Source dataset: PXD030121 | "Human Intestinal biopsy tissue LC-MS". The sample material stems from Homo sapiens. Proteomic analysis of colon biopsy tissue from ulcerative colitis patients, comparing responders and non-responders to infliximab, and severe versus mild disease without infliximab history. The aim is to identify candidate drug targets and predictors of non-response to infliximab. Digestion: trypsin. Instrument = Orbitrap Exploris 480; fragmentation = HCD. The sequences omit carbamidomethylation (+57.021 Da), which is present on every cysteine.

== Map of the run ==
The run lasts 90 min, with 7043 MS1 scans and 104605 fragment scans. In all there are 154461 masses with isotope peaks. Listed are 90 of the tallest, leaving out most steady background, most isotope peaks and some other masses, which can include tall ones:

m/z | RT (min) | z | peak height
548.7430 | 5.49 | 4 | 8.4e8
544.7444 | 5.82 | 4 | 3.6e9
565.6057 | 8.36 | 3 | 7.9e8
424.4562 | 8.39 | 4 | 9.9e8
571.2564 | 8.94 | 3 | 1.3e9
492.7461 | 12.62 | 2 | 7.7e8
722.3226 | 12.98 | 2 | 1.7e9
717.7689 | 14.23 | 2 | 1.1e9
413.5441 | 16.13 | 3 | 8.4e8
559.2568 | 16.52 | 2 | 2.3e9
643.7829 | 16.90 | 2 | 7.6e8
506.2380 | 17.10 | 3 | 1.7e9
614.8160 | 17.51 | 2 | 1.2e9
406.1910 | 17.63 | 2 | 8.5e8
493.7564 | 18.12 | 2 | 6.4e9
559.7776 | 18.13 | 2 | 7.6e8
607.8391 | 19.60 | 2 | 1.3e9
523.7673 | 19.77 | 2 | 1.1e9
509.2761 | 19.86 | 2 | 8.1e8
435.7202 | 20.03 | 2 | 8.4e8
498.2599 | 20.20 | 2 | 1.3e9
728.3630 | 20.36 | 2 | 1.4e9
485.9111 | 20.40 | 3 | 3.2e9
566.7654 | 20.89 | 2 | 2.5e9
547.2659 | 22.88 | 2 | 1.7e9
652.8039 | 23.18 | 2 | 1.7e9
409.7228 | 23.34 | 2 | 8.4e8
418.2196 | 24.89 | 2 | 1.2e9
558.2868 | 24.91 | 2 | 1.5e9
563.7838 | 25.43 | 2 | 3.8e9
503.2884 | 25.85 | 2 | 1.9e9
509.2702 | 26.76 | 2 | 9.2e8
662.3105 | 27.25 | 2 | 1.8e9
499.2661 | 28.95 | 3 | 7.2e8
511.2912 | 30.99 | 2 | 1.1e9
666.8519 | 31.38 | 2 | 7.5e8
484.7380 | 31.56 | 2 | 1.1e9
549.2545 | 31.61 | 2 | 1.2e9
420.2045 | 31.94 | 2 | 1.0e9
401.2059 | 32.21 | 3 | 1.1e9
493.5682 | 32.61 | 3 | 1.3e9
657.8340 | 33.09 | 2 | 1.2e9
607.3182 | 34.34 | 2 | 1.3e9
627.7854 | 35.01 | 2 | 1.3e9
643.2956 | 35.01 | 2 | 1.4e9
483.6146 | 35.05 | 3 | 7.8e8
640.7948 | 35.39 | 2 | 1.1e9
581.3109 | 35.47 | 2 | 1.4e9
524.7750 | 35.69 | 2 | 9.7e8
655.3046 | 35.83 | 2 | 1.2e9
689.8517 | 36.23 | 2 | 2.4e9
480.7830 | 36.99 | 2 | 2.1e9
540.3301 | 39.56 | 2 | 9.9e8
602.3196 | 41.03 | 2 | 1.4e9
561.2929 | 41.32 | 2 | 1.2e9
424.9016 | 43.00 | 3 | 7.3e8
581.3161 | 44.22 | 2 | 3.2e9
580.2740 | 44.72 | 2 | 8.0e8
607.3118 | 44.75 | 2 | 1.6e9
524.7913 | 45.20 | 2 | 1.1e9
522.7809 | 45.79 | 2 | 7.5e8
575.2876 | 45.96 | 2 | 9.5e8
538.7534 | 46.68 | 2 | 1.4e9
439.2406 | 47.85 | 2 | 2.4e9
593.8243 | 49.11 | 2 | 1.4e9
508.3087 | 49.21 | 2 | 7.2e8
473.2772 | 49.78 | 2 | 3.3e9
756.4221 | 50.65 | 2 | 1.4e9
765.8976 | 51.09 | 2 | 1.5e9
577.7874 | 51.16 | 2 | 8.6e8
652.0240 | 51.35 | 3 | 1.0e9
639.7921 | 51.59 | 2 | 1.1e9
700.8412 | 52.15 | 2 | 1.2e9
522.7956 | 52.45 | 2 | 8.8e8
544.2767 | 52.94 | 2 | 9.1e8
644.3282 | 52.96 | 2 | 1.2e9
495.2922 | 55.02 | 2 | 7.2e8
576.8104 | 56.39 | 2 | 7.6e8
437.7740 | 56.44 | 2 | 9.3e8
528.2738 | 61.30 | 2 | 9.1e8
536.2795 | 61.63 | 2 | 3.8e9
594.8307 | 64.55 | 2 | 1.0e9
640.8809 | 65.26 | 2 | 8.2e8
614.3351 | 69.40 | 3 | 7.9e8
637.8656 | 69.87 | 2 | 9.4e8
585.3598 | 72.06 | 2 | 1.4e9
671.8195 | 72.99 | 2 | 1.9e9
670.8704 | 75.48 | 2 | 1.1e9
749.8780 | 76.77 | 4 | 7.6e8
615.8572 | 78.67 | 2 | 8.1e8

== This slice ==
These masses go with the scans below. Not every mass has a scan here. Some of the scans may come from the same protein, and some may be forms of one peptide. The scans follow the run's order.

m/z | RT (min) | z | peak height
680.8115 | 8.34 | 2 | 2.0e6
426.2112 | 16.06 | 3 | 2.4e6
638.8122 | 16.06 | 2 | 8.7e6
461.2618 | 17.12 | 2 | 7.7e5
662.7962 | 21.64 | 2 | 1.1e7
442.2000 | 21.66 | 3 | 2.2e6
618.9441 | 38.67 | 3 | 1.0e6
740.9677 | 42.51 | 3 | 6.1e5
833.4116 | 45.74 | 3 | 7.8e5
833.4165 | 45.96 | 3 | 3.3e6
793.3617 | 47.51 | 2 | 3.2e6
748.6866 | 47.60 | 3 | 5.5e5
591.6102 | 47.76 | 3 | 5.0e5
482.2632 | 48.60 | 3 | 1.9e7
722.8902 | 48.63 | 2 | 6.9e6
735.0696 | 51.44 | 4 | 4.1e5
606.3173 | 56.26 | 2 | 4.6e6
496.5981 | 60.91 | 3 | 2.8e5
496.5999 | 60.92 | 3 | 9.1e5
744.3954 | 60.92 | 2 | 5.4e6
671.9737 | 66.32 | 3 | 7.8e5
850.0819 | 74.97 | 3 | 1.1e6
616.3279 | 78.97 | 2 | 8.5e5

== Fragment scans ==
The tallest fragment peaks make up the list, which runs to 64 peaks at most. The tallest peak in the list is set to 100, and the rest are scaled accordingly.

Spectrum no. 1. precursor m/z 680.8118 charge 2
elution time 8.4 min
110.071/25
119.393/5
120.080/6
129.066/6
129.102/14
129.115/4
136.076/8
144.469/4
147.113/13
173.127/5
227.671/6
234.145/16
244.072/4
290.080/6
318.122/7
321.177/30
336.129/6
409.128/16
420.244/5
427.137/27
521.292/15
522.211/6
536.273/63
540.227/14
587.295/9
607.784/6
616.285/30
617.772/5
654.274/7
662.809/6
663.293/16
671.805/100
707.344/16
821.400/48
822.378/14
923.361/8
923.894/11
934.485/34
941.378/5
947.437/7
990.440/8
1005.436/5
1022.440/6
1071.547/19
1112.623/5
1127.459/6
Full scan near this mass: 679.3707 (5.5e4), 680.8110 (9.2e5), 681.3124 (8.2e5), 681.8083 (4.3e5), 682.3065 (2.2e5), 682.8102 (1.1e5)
Matches:
- ECHLNADTVSSK | 0.99
Source protein: AP-2 complex subunit beta (AP2B1, P63010)
Assigned peaks: 671.805 = precursor-H2O^2+ | 536.273 = y10^2+ | 821.400 = y8 | 934.485 = y9 | 321.177 = y3 | 616.285 = y11^2+ | 427.137 = b3 | 110.071 = imm(H) | 1071.547 = y10 | 234.145 = y2 | 409.128 = b3-H2O | 521.292 = y5 | 540.227 = b4 | 129.102 = y1-H2O | 147.113 = y1 | 923.361 = b8-H2O | 654.274 = b5 | 1022.440 = b9-H2O | 290.080 = b2 | 607.784 = y11-NH3^2+ | 522.211 = b4-H2O | 941.378 = b8 | 420.244 = y4

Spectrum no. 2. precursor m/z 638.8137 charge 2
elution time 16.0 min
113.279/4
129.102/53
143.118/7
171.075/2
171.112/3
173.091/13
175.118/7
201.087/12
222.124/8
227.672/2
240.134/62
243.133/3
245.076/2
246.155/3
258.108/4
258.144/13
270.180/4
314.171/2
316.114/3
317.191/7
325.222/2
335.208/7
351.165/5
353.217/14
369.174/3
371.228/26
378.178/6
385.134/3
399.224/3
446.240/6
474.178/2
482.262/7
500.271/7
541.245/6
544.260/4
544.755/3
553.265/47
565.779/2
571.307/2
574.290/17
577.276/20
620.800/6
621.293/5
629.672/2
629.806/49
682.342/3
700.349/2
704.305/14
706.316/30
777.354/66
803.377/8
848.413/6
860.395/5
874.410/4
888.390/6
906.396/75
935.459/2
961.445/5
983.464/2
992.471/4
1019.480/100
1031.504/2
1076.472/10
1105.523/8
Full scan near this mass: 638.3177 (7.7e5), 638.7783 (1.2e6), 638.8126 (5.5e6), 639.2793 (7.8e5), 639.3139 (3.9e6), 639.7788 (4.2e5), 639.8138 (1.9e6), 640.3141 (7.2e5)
Matches:
- EKLEAEMEAAR | 0.99
Source protein: Paraspeckle component 1 (PSPC1, Q8WXF1)
Assigned peaks: 1019.480 = y9 | 906.396 = y8 | 777.354 = y7 | 240.134 = b2-H2O | 629.806 = precursor-H2O^2+ | 706.316 = y6 | 371.228 = b3 | 577.276 = y5 | 574.290 = y10^2+ | 353.217 = b3-H2O | 173.091 = internal EA-CO | 258.144 = b2 | 201.087 = internal EA | 482.262 = b4-H2O | 500.271 = b4 | 317.191 = y3 | 175.118 = y1 | 888.390 = y8-H2O | 682.342 = b6-H2O | 243.133 = internal LE | 246.155 = y2 | 700.349 = b6 | 565.779 = y10-NH3^2+ | 314.171 = internal LEA | 571.307 = b5

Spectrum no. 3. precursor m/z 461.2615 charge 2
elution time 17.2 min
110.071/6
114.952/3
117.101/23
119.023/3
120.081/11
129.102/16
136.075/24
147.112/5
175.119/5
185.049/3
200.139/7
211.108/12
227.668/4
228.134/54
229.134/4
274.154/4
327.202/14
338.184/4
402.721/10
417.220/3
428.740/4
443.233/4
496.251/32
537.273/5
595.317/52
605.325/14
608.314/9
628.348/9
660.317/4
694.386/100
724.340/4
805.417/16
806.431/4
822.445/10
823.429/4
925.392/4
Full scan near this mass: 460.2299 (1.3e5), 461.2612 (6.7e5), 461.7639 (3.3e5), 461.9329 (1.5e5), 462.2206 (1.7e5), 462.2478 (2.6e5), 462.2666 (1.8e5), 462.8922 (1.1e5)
Matches:
- VQVVGTYR | 0.99
Source protein: DNA replication licensing factor MCM3 (MCM3, P25205)
Assigned peaks: 694.386 = y6 | 228.134 = b2 | 595.317 = y5 | 496.251 = y4 | 136.075 = imm(Y) | 805.417 = y7-NH3 | 327.202 = b3 | 211.108 = b2-NH3 | 402.721 = y7-H2O^2+ | 822.445 = y7 | 200.139 = a2 | 175.119 = y1 | 338.184 = y2

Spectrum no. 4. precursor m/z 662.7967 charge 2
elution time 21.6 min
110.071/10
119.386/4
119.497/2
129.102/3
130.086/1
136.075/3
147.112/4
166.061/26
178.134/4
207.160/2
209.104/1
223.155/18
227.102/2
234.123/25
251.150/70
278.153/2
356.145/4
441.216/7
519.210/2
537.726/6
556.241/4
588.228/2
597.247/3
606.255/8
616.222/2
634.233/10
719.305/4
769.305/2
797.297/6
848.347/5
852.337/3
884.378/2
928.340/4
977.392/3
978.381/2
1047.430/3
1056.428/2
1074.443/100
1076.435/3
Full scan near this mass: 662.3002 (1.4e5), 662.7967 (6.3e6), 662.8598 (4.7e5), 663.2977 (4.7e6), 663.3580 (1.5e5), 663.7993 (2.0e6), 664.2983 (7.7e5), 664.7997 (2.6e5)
Matches:
- LHPEEYDYMK | 0.99
Source protein: Calumenin (CALU, O43852)
Assigned peaks: 1074.443 = y8 | 251.150 = b2 | 223.155 = a2 | 110.071 = imm(H) | 634.233 = internal PEEYD | 606.255 = y9^2+ | 441.216 = y3 | 537.726 = y8^2+ | 797.297 = internal PEEYDY | 848.347 = y6 | 147.112 = y1 | 719.305 = y5 | 556.241 = y4 | 356.145 = internal PEE | 977.392 = y7 | 136.075 = imm(Y) | 597.247 = y9-H2O^2+ | 129.102 = y1-H2O | 1047.430 = b8 | 1056.428 = y8-H2O | 278.153 = y2 | 227.102 = internal PE | 884.378 = b7 | 519.210 = internal PEEY | 130.086 = y1-NH3

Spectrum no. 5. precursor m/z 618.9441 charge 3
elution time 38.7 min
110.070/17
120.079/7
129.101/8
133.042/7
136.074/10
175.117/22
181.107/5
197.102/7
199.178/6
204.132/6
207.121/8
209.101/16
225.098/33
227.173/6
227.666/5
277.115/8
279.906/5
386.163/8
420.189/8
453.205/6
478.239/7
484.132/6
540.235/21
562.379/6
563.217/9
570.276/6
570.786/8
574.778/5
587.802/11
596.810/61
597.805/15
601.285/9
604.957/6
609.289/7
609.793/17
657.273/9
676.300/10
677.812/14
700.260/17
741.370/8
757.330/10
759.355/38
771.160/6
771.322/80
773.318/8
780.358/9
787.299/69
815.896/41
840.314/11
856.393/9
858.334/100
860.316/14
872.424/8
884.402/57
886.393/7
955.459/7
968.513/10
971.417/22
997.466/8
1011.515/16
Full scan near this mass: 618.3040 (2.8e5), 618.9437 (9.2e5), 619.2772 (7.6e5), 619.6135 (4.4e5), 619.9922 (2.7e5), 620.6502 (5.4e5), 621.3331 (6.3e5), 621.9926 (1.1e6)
Matches:
- AHPMYGNILASCSYDR | 0.99
Source protein: Protein SEC13 homolog (SEC13, P55735)
Assigned peaks: 858.334 = y7 | 771.322 = b7 | 787.299 = y6 | 884.402 = b8 | 175.117 = y1 | 971.417 = y8 | 540.235 = y4 | 700.260 = y5 | 110.070 = imm(H) | 209.101 = b2 | 840.314 = y7-H2O | 136.074 = imm(Y) | 657.273 = b6 | 997.466 = b9 | 386.163 = b7^2+ | 133.042 = imm(C(cam)) | 453.205 = y3 | 199.178 = internal IL-CO | 227.173 = internal IL | 181.107 = a2

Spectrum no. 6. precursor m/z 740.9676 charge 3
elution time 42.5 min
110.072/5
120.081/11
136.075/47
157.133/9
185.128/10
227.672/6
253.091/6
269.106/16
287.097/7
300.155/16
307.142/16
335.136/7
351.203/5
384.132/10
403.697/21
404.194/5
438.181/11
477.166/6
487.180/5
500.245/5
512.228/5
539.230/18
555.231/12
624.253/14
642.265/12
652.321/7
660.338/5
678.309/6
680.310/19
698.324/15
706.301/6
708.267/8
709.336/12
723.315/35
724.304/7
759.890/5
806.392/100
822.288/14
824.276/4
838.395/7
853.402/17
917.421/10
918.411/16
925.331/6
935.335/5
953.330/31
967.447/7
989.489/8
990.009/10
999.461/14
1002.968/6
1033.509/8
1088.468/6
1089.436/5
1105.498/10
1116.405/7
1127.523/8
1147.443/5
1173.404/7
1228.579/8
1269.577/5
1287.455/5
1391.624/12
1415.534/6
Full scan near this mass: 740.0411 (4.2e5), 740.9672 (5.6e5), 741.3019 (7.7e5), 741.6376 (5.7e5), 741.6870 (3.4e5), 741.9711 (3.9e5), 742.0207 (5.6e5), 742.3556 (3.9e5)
Matches:
- MHSM[+15.9949]N[+0.9840]GFMYGNQPGLTMCK | 0.85
- MHSMN[+0.9840]GFM[+15.9949]YGNQPGLTMCK | 0.05
Source protein: Ceruloplasmin (CP, P00450)
Assigned peaks for the leading candidate: 806.392 = y7 | 136.075 = imm(Y) | 953.330 = b8 | 403.697 = y7^2+ | 539.230 = y4 | 307.142 = y2 | 269.106 = b2 | 822.288 = b7 | 709.336 = y6 | 120.081 = imm(F) | 438.181 = y3 | 917.421 = y8-NH3 | 1105.498 = y10 | 708.267 = b12^2+ | 652.321 = y5 | 335.136 = internal YGN | 1173.404 = b10 | 1116.405 = b9 | 1088.468 = y10-NH3 | 925.331 = a8 | 477.166 = b8^2+ | 1415.534 = b12 | 1287.455 = b11 | 110.072 = imm(H) | 935.335 = b8-H2O

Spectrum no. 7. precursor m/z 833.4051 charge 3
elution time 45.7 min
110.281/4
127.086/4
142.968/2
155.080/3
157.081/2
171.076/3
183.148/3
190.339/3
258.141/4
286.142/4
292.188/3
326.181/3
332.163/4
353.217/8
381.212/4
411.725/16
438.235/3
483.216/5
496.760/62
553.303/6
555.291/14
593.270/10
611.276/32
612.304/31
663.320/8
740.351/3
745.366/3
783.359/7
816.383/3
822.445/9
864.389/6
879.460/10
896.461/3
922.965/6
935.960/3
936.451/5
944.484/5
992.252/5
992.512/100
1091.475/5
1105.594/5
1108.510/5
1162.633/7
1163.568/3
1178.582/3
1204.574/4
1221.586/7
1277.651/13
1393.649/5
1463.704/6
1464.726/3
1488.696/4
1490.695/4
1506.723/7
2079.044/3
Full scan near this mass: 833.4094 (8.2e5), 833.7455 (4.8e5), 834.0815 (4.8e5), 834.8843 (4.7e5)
Matches:
- GP[+15.9949]P[+15.9949]GP[+15.9949]VGPSGKDGANGIP[+15.9949]GPIGP[+15.9949]P[+15.9949]GPR | 0.05
- GP[+15.9949]P[+15.9949]GP[+15.9949]VGPSGKDGANGIP[+15.9949]GPIGPP[+15.9949]GP[+15.9949]R | 0.05
- GP[+15.9949]P[+15.9949]GPVGP[+15.9949]SGKDGANGIP[+15.9949]GPIGP[+15.9949]P[+15.9949]GPR | 0.05
- GP[+15.9949]P[+15.9949]GPVGP[+15.9949]SGKDGANGIP[+15.9949]GPIGPP[+15.9949]GP[+15.9949]R | 0.05
- something unlisted | 0.80
Source protein: Collagen alpha-1(II) chain (COL2A1, P02458), if the peptide is right
Assigned peaks for the leading candidate: 992.512 = y10 | 496.760 = y10^2+ | 612.304 = y6 | 411.725 = y8^2+ | 555.291 = y5 | 879.460 = y9 | 822.445 = y8 | 1162.633 = y12 | 1506.723 = b17 | 553.303 = y11^2+ | 1393.649 = b16 | 936.451 = y20-NH3^2+ | 1105.594 = y11 | 127.086 = internal GP-CO | 1204.574 = b14-H2O | 1488.696 = b17-H2O | 381.212 = internal IP[+15.9949]GP | 896.461 = y19^2+ | 438.235 = internal P[+15.9949]GPIG | 155.080 = internal GP | 935.960 = y20-H2O^2+ | 171.076 = b2

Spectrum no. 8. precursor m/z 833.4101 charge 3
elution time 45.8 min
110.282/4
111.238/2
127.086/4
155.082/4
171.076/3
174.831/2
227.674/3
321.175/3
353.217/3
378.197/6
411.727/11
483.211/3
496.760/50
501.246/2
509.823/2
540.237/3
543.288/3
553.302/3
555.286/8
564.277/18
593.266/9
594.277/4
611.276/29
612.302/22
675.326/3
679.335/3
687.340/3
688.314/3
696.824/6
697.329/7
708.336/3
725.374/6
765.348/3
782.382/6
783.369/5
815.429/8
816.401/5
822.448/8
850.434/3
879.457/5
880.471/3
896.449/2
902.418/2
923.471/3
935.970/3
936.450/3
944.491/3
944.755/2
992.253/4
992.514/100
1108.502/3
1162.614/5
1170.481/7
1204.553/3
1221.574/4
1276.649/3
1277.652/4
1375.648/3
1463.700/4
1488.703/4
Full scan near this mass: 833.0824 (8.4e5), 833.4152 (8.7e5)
Matches:
- GP[+15.9949]P[+15.9949]GPVGP[+15.9949]SGKDGANGIP[+15.9949]GPIGP[+15.9949]P[+15.9949]GPR | 0.10
- GP[+15.9949]P[+15.9949]GPVGP[+15.9949]SGKDGANGIP[+15.9949]GPIGPP[+15.9949]GP[+15.9949]R | 0.10
- GPP[+15.9949]GP[+15.9949]VGP[+15.9949]SGKDGANGIP[+15.9949]GPIGP[+15.9949]P[+15.9949]GPR | 0.05
- GPP[+15.9949]GP[+15.9949]VGP[+15.9949]SGKDGANGIP[+15.9949]GPIGPP[+15.9949]GP[+15.9949]R | 0.05
- something unlisted | 0.70
Source protein: Collagen alpha-1(II) chain (COL2A1, P02458), if the peptide is right
Assigned peaks for the leading candidate: 992.514 = y10 | 496.760 = y10^2+ | 612.302 = y6 | 411.727 = y8^2+ | 822.448 = y8 | 815.429 = y17-H2O^2+ | 555.286 = y5 | 697.329 = b16^2+ | 879.457 = y9 | 1162.614 = y12 | 127.086 = internal GP-CO | 1488.703 = b17-H2O | 1277.652 = y13 isotope | 594.277 = b7 | 155.082 = internal GP | 171.076 = b2 | 553.302 = y11^2+ | 688.314 = b16-H2O^2+ | 1375.648 = b16-H2O | 1204.553 = b14-H2O | 1276.649 = y13 | 896.449 = y19^2+

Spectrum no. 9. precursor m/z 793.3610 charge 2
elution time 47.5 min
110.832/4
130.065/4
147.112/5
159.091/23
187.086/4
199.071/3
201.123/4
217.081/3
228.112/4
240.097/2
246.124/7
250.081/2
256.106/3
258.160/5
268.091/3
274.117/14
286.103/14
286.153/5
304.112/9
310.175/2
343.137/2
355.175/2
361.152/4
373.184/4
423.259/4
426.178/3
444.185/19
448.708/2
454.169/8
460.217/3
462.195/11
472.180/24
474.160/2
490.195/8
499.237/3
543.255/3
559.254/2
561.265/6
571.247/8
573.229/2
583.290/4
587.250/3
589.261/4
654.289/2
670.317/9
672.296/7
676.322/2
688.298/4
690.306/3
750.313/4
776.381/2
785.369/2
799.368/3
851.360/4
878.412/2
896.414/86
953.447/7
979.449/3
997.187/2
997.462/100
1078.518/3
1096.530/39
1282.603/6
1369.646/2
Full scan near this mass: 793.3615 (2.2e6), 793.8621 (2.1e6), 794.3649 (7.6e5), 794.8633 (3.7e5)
Matches:
- ESSWVTPESCLYK | 0.99
Source protein: Ras GTPase-activating-like protein IQGAP2 (IQGAP2, Q13576)
Assigned peaks: 997.462 = y8 | 896.414 = y7 | 1096.530 = y9 | 472.180 = b4-H2O | 159.091 = imm(W) | 286.103 = b3-H2O | 274.117 = internal SW | 462.195 = a4 | 304.112 = b3 | 670.317 = y5 | 571.247 = b5-H2O | 490.195 = b4 | 672.296 = b6-H2O | 246.124 = internal SW-CO | 561.265 = a5 | 1282.603 = y10 | 147.112 = y1 | 286.153 = internal WV | 258.160 = internal WV-CO | 361.152 = internal SSW | 589.261 = b5 | 750.313 = internal PESCLY | 373.184 = internal SWV | 583.290 = y4 | 423.259 = y3 | 201.123 = internal VT | 256.106 = internal SW-H2O | 979.449 = y8-H2O | 199.071 = b2-H2O | 799.368 = y6 | 499.237 = y8^2+ | 587.250 = internal PESCL | 1078.518 = y9-H2O | 460.217 = internal SSWV | 690.306 = b6 | 217.081 = b2 | 878.412 = y7-H2O | 474.160 = internal PESC | 310.175 = y2 | 343.137 = internal SSW-H2O | 355.175 = internal SWV-H2O | 1369.646 = y11 | 676.322 = y11-H2O^2+ | 448.708 = y7^2+

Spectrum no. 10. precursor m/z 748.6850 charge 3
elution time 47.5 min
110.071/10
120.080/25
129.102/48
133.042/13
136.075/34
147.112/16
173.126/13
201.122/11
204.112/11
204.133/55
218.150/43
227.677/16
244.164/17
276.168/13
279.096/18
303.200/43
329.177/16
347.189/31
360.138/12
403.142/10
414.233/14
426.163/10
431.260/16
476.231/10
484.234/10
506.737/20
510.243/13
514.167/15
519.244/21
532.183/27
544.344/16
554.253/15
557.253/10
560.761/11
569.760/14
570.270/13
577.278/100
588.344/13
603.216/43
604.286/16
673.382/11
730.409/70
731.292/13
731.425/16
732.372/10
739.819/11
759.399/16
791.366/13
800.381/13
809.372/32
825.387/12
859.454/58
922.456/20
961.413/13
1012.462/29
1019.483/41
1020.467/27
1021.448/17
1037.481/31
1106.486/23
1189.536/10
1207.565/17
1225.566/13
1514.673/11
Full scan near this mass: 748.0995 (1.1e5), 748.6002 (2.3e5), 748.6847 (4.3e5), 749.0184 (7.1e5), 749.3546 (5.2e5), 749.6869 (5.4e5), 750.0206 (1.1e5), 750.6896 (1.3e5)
Matches:
- YDFKPASIDTSCEGELQVGK | 0.99
Source protein: ELL-associated factor 1 (EAF1, Q96JC9)
Assigned peaks: 730.409 = y7 | 859.454 = y8 | 204.133 = y2 | 129.102 = y1-H2O | 303.200 = y3 | 1019.483 = y9 | 136.075 = imm(Y) | 809.372 = b7 | 1037.481 = b9 | 1012.462 = b18-NH3^2+ | 1020.467 = b9-NH3 | 120.080 = imm(F) | 1106.486 = y10 | 519.244 = b9^2+ | 922.456 = b8 | 279.096 = b2 | 1207.565 = y11 | 431.260 = y4 | 604.286 = y11^2+ | 147.112 = y1 | 544.344 = y5 | 554.253 = b4 | 569.760 = b10^2+ | 414.233 = y4-NH3 | 133.042 = imm(C(cam)) | 276.168 = internal FK | 791.366 = b7-H2O | 1225.566 = b11 | 510.243 = y9^2+ | 173.126 = internal SI-CO | 201.122 = internal SI | 673.382 = y6 | 1514.673 = b13 | 560.761 = b10-H2O^2+ | 426.163 = b3 | 484.234 = internal PASID | 1189.536 = y11-H2O

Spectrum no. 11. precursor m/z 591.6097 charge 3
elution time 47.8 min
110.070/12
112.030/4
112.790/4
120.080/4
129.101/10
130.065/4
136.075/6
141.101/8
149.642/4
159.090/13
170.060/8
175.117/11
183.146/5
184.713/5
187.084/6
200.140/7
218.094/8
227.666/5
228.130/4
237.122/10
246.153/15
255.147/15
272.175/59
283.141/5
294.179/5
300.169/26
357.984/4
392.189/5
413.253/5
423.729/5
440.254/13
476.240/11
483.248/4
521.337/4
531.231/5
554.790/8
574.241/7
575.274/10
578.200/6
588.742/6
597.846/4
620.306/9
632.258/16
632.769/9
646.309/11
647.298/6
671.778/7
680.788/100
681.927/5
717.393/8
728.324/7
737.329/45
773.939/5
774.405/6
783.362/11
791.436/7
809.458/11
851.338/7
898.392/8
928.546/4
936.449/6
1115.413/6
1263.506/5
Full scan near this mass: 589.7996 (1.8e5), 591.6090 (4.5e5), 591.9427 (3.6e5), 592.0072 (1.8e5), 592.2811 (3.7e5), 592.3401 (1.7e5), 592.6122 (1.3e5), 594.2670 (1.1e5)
Matches:
- WILPSDYDHAEAEAR | 0.99
Source protein: Calumenin (CALU, O43852)
Assigned peaks: 680.788 = y12^2+ | 272.175 = a2 | 737.329 = y13^2+ | 300.169 = b2 | 632.258 = y11^2+ | 246.153 = y2 | 159.090 = imm(W) | 110.070 = imm(H) | 175.117 = y1 | 783.362 = y7 | 646.309 = y6 | 575.274 = y5 | 898.392 = y8 | 728.324 = y13-H2O^2+ | 671.778 = y12-H2O^2+ | 136.075 = imm(Y) | 578.200 = internal PSDYD | 588.742 = y10^2+ | 1263.506 = y11 | 413.253 = b3 | 531.231 = y9^2+ | 392.189 = y7^2+

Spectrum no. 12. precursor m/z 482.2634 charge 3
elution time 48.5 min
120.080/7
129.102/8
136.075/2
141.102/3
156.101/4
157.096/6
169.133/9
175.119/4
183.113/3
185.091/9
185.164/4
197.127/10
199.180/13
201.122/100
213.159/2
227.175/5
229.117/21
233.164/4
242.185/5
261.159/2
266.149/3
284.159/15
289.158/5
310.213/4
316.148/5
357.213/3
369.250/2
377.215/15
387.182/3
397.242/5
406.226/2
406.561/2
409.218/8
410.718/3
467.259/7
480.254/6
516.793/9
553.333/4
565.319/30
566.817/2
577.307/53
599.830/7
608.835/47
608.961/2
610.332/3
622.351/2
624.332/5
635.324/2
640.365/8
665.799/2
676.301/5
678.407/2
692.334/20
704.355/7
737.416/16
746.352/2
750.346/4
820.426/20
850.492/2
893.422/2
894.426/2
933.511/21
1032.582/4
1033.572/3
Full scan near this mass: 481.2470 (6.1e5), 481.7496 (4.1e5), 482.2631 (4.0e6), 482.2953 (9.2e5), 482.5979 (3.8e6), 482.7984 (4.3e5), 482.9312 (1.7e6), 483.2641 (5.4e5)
Matches:
- DISPVLKDPASFR | 0.99
Source protein: Adenine phosphoribosyltransferase (APRT, P07741)
Assigned peaks: 201.122 = a2 | 577.307 = y5 | 608.835 = y11^2+ | 565.319 = y10^2+ | 229.117 = b2 | 933.511 = y8 | 820.426 = y7 | 692.334 = y6 | 377.215 = y10^3+ | 284.159 = internal SPV | 197.127 = internal PV | 169.133 = internal PV-CO | 185.091 = internal SP | 516.793 = y9^2+ | 409.218 = y3 | 120.080 = imm(F) | 599.830 = y11-H2O^2+ | 467.259 = y8^2+ | 157.096 = internal SP-CO | 480.254 = y4 | 397.242 = internal ISPV | 242.185 = internal LK | 289.158 = y5^2+ | 316.148 = b3 | 310.213 = internal PVL | 1032.582 = y9 | 185.164 = internal VL-CO | 553.333 = internal PVLKD | 175.119 = y1 | 410.718 = y7^2+ | 266.149 = internal SPV-H2O | 357.213 = internal LKD | 406.561 = y11^3+ isotope | 406.226 = y11^3+ | 213.159 = internal VL

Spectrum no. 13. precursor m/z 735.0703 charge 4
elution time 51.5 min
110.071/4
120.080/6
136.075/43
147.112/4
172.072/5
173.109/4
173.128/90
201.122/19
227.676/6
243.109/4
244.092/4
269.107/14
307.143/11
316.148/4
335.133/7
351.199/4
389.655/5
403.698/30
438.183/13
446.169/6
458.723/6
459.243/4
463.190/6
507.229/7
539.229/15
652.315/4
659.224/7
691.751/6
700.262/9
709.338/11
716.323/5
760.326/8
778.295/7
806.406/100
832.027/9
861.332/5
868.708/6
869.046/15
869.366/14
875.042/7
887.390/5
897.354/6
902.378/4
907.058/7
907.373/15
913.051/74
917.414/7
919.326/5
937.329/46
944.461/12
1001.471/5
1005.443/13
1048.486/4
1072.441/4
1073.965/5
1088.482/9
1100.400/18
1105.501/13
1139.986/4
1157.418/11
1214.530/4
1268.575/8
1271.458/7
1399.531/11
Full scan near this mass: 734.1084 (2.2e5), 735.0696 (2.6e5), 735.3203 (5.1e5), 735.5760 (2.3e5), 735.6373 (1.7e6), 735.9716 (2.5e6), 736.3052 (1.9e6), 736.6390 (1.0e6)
Relative to scan 6, the neutral mass is about 716.37 Da heavier. Recurring here: that scan's y2, y3, y4, y5, y6, y7^2+ and y10.
Matches:
- FQESNKMHSMNGFMYGNQPGLTMCK | 0.90
Source protein: Ceruloplasmin (CP, P00450)
Assigned peaks: 136.075 = imm(Y) | 403.698 = y7^2+ | 539.229 = y4 | 1105.501 = y10 | 438.183 = y3 | 307.143 = y2 | 709.338 = y6 | 1088.482 = y10-NH3 | 1268.575 = y11 | 335.133 = internal YGN | 917.414 = y8-NH3 | 120.080 = imm(F) | 458.723 = y8-H2O^2+ | 463.190 = internal YGNQ | 110.071 = imm(H) | 1214.530 = y21-H2O^2+ | 147.112 = y1 | 1072.441 = b9-NH3 | 1048.486 = y9 | 652.315 = y5

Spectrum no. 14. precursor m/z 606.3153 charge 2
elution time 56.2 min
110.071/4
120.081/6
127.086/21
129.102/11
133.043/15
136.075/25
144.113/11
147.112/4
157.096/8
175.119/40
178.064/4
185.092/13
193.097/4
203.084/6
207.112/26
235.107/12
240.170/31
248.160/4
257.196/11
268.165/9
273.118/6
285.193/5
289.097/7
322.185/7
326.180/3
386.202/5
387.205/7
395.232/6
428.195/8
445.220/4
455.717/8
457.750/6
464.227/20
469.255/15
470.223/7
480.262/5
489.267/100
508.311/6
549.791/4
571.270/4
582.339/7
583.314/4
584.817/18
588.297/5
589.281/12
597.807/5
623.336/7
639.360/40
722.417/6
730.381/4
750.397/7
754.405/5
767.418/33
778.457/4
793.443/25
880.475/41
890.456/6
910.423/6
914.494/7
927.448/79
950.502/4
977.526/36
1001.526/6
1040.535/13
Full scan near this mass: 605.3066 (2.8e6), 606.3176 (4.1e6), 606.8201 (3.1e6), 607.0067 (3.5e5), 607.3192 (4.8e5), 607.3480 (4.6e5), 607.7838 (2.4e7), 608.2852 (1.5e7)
Matches:
- YAPSGIDIFTK | 0.99
Source protein: Ceruloplasmin (CP, P00450)
Assigned peaks: 489.267 = y9^2+ | 880.475 = y8 | 977.526 = y9 | 207.112 = a2 | 136.075 = imm(Y) | 793.443 = y7 | 235.107 = b2 | 129.102 = y1-H2O | 623.336 = y5 | 470.223 = internal PSGID | 508.311 = y4 | 120.081 = imm(F) | 395.232 = y3 | 597.807 = precursor-NH3^2+ | 480.262 = y9-H2O^2+ | 147.112 = y1 | 248.160 = y2

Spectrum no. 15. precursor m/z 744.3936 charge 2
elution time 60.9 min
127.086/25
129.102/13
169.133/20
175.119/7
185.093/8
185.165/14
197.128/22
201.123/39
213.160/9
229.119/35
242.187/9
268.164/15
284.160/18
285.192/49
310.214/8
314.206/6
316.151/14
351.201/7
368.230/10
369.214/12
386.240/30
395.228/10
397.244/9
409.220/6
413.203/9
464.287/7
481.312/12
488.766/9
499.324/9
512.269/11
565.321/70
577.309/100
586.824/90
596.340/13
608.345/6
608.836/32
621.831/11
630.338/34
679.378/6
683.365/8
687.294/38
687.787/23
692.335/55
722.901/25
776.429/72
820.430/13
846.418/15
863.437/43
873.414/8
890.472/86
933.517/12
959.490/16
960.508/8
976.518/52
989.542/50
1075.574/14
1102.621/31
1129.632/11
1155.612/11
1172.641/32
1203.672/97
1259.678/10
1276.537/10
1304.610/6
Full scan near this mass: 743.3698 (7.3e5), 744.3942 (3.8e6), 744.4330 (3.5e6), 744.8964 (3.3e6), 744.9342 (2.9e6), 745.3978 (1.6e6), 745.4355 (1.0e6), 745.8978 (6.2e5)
Against scan 12, the neutral mass is about 43.00 Da heavier. Recurring here: scan 12's b2, b3, y1, y3, y5 and y6. Moved by the same mass, divided by the ion's charge: that scan's y7 to 863.437, y8 to 976.518, y8^2+ to 488.766, y9 to 1075.574, y10^2+ to 586.824.
Matches:
- DISPVLK[+43.0058]DPASFR | 0.90
Source protein: Adenine phosphoribosyltransferase (APRT, P07741)
Assigned peaks: 577.309 = y5 | 586.824 = y10^2+ | 692.335 = y6 | 976.518 = y8 | 863.437 = y7 | 201.123 = a2 | 229.119 = b2 | 630.338 = y11^2+ | 1172.641 = y10 | 284.160 = internal SPV | 959.490 = y8-NH3 | 846.418 = y7-NH3 | 1075.574 = y9 | 316.151 = b3 | 596.340 = internal PVLK[+43.0058]D | 481.312 = internal PVLK[+43.0058] | 1155.612 = y10-NH3 | 621.831 = y11-NH3^2+ | 512.269 = b5 | 1259.678 = y11 | 397.244 = internal ISPV | 488.766 = y8^2+ | 413.203 = b4 | 310.214 = internal PVL | 175.119 = y1 | 409.220 = y3

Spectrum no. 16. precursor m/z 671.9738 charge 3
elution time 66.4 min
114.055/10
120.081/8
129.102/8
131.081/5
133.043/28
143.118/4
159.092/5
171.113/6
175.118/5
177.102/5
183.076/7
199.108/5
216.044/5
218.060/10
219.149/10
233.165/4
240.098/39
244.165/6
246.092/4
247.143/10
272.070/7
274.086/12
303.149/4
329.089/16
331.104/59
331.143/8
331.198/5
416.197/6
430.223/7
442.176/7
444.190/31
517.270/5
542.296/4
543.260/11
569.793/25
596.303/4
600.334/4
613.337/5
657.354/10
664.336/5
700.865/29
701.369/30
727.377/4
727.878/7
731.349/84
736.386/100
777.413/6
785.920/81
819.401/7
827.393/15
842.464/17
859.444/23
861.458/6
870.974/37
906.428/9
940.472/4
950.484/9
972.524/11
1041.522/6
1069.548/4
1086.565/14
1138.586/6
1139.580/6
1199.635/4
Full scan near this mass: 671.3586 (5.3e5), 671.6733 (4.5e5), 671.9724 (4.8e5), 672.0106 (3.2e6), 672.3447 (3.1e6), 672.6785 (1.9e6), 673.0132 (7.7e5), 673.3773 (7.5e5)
Matches:
- VFIWTCDDASSNTWSPK | 0.90
Source protein: Protein SEC13 homolog (SEC13, P55735)
Assigned peaks: 133.043 = imm(C(cam)) | 219.149 = a2 | 247.143 = b2 | 906.428 = y8 | 120.081 = imm(F) | 129.102 = y1-H2O | 819.401 = y7 | 244.165 = y2 | 517.270 = y4 | 159.092 = imm(W) | 331.198 = y3

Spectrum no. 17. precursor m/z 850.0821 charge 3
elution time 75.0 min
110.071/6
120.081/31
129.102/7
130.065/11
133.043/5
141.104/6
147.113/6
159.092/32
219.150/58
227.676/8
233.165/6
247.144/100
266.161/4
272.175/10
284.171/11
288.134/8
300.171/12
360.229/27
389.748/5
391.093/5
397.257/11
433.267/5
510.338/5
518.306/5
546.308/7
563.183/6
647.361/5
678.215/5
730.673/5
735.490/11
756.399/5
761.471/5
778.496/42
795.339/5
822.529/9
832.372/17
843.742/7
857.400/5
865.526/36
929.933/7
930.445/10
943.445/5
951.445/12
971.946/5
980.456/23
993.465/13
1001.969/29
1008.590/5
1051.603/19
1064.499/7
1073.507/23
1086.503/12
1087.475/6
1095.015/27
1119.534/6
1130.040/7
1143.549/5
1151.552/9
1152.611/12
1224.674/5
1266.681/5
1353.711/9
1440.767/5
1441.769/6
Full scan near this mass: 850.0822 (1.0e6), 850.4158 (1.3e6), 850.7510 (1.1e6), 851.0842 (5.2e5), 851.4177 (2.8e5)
Relative to scan 16, the neutral mass is about 534.32 Da heavier. The peaks in common include scan 16's b2. Moved by the same mass: scan 16's y2 to 778.496 (y6 here), y3 to 865.526 (y7 here), y4 to 1051.603 (y8 here), y7 to 1353.711 (y11 here), y8 to 1440.767 (y12 here).
Matches:
- VFIWTCDDASSNTWSPK[+43.0058]LLHK | 0.90
Source protein: Protein SEC13 homolog (SEC13, P55735)
Assigned peaks: 247.144 = b2 | 219.150 = a2 | 778.496 = y6 | 865.526 = y7 | 159.092 = imm(W) | 120.081 = imm(F) | 1001.969 = y17^2+ | 360.229 = b3 | 1095.015 = y18^2+ | 1051.603 = y8 | 993.465 = y17-NH3^2+ | 951.445 = y16^2+ | 300.171 = internal IW | 1086.503 = y18-NH3^2+ | 284.171 = y2 | 397.257 = y3 | 272.175 = internal IW-CO | 1353.711 = y11 | 1151.552 = y19^2+ | 288.134 = internal WT | 546.308 = b4 | 129.102 = y1-H2O | 147.113 = y1 | 110.071 = imm(H) | 1441.769 = y12 isotope | 1440.767 = y12 | 761.471 = y6-NH3 | 391.093 = internal CDD | 389.748 = y6^2+ | 510.338 = y4 | 1266.681 = y10 | 133.043 = imm(C(cam)) | 647.361 = b5 | 756.399 = y13^2+ | 433.267 = y7^2+ | 266.161 = y2-H2O

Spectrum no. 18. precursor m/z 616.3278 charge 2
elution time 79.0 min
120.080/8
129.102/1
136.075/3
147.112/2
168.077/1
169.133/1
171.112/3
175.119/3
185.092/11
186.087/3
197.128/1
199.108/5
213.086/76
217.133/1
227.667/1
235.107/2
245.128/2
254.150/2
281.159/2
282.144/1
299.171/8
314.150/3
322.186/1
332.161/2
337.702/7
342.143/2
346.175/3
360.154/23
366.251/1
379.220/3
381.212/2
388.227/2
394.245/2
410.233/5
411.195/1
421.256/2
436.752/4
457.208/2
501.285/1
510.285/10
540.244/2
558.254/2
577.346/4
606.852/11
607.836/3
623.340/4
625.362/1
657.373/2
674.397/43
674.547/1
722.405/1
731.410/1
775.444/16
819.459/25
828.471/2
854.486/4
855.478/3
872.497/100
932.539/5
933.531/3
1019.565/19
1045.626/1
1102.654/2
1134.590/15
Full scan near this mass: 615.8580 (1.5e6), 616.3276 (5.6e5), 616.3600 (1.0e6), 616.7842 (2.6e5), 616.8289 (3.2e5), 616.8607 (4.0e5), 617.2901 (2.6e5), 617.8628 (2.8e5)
Matches:
- PDFPTPGVVFR | 0.99
Source protein: Adenine phosphoribosyltransferase (APRT, P07741)
Assigned peaks: 872.497 = y8 | 213.086 = b2 | 674.397 = y6 | 360.154 = b3 | 1019.565 = y9 | 775.444 = y7 | 1134.590 = y10 | 185.092 = a2 | 510.285 = y9^2+ | 120.080 = imm(F) | 337.702 = y6^2+ | 199.108 = internal PT | 854.486 = y8-H2O | 436.752 = y8^2+ | 577.346 = y5 | 171.112 = internal PT-CO | 175.119 = y1 | 379.220 = y7-H2O^2+ | 855.478 = y8-NH3 | 346.175 = internal FPT | 540.244 = b5-H2O | 457.208 = b4 | 421.256 = y3 | 245.128 = internal FP | 558.254 = b5 | 332.161 = a3 | 254.150 = internal PGV | 388.227 = y7^2+ | 342.143 = b3-H2O | 657.373 = y6-NH3 | 501.285 = y9-H2O^2+ | 217.133 = internal FP-CO | 322.186 = y2

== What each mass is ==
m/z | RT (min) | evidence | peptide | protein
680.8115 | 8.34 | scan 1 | ECHLNADTVSSK | AP2B1
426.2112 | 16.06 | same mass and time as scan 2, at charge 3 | EKLEAEMEAAR | PSPC1
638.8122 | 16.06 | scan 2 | EKLEAEMEAAR | PSPC1
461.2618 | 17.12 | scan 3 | VQVVGTYR | MCM3
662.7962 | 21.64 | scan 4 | LHPEEYDYMK | CALU
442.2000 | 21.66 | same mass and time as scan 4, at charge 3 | LHPEEYDYMK | CALU
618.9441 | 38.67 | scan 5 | AHPMYGNILASCSYDR | SEC13
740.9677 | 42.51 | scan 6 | MHSM[+15.9949]N[+0.9840]GFMYGNQPGLTMCK (site uncertain) | CP
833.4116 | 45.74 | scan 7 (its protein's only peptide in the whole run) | GP[+15.9949]P[+15.9949]GP[+15.9949]VGPSGKDGANGIP[+15.9949]GPIGP[+15.9949]P[+15.9949]GPR (only a guess) | COL2A1, if the peptide is right (rests on one peptide)
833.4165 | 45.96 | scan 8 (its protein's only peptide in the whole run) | GP[+15.9949]P[+15.9949]GPVGP[+15.9949]SGKDGANGIP[+15.9949]GPIGP[+15.9949]P[+15.9949]GPR (only a guess) | COL2A1, if the peptide is right (rests on one peptide)
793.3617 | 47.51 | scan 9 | ESSWVTPESCLYK | IQGAP2
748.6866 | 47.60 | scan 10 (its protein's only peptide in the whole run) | YDFKPASIDTSCEGELQVGK | EAF1 (rests on one peptide)
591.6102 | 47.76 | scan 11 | WILPSDYDHAEAEAR | CALU
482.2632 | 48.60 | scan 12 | DISPVLKDPASFR | APRT
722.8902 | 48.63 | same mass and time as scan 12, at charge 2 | DISPVLKDPASFR | APRT
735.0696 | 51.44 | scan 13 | FQESNKMHSMNGFMYGNQPGLTMCK | CP
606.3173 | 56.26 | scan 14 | YAPSGIDIFTK | CP
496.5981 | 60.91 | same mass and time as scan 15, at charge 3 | DISPVLK[+43.0058]DPASFR | APRT
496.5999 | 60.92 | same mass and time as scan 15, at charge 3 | DISPVLK[+43.0058]DPASFR | APRT
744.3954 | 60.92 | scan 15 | DISPVLK[+43.0058]DPASFR | APRT
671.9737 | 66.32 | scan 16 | VFIWTCDDASSNTWSPK | SEC13
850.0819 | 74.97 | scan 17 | VFIWTCDDASSNTWSPK[+43.0058]LLHK | SEC13
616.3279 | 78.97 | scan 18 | PDFPTPGVVFR | APRT

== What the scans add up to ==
- Scans 4 and 11: 2 peptides of Calumenin (CALU, O43852). These scans cover residues 180-189 and 257-271 of its 315 residues.
- Scans 5, 16 and 17: 3 peptides of Protein SEC13 homolog (SEC13, P55735). These scans cover residues 66-81 and 240-260 of its 322 residues.
- Scans 6, 13 and 14: 3 peptides of Ceruloplasmin (CP, P00450). These scans cover residues 385-395 and 614-638 of its 1065 residues.
- Scans 12, 15 and 18: 2 peptides of Adenine phosphoribosyltransferase (APRT, P07741). These scans cover residues 17-40 of its 180 residues.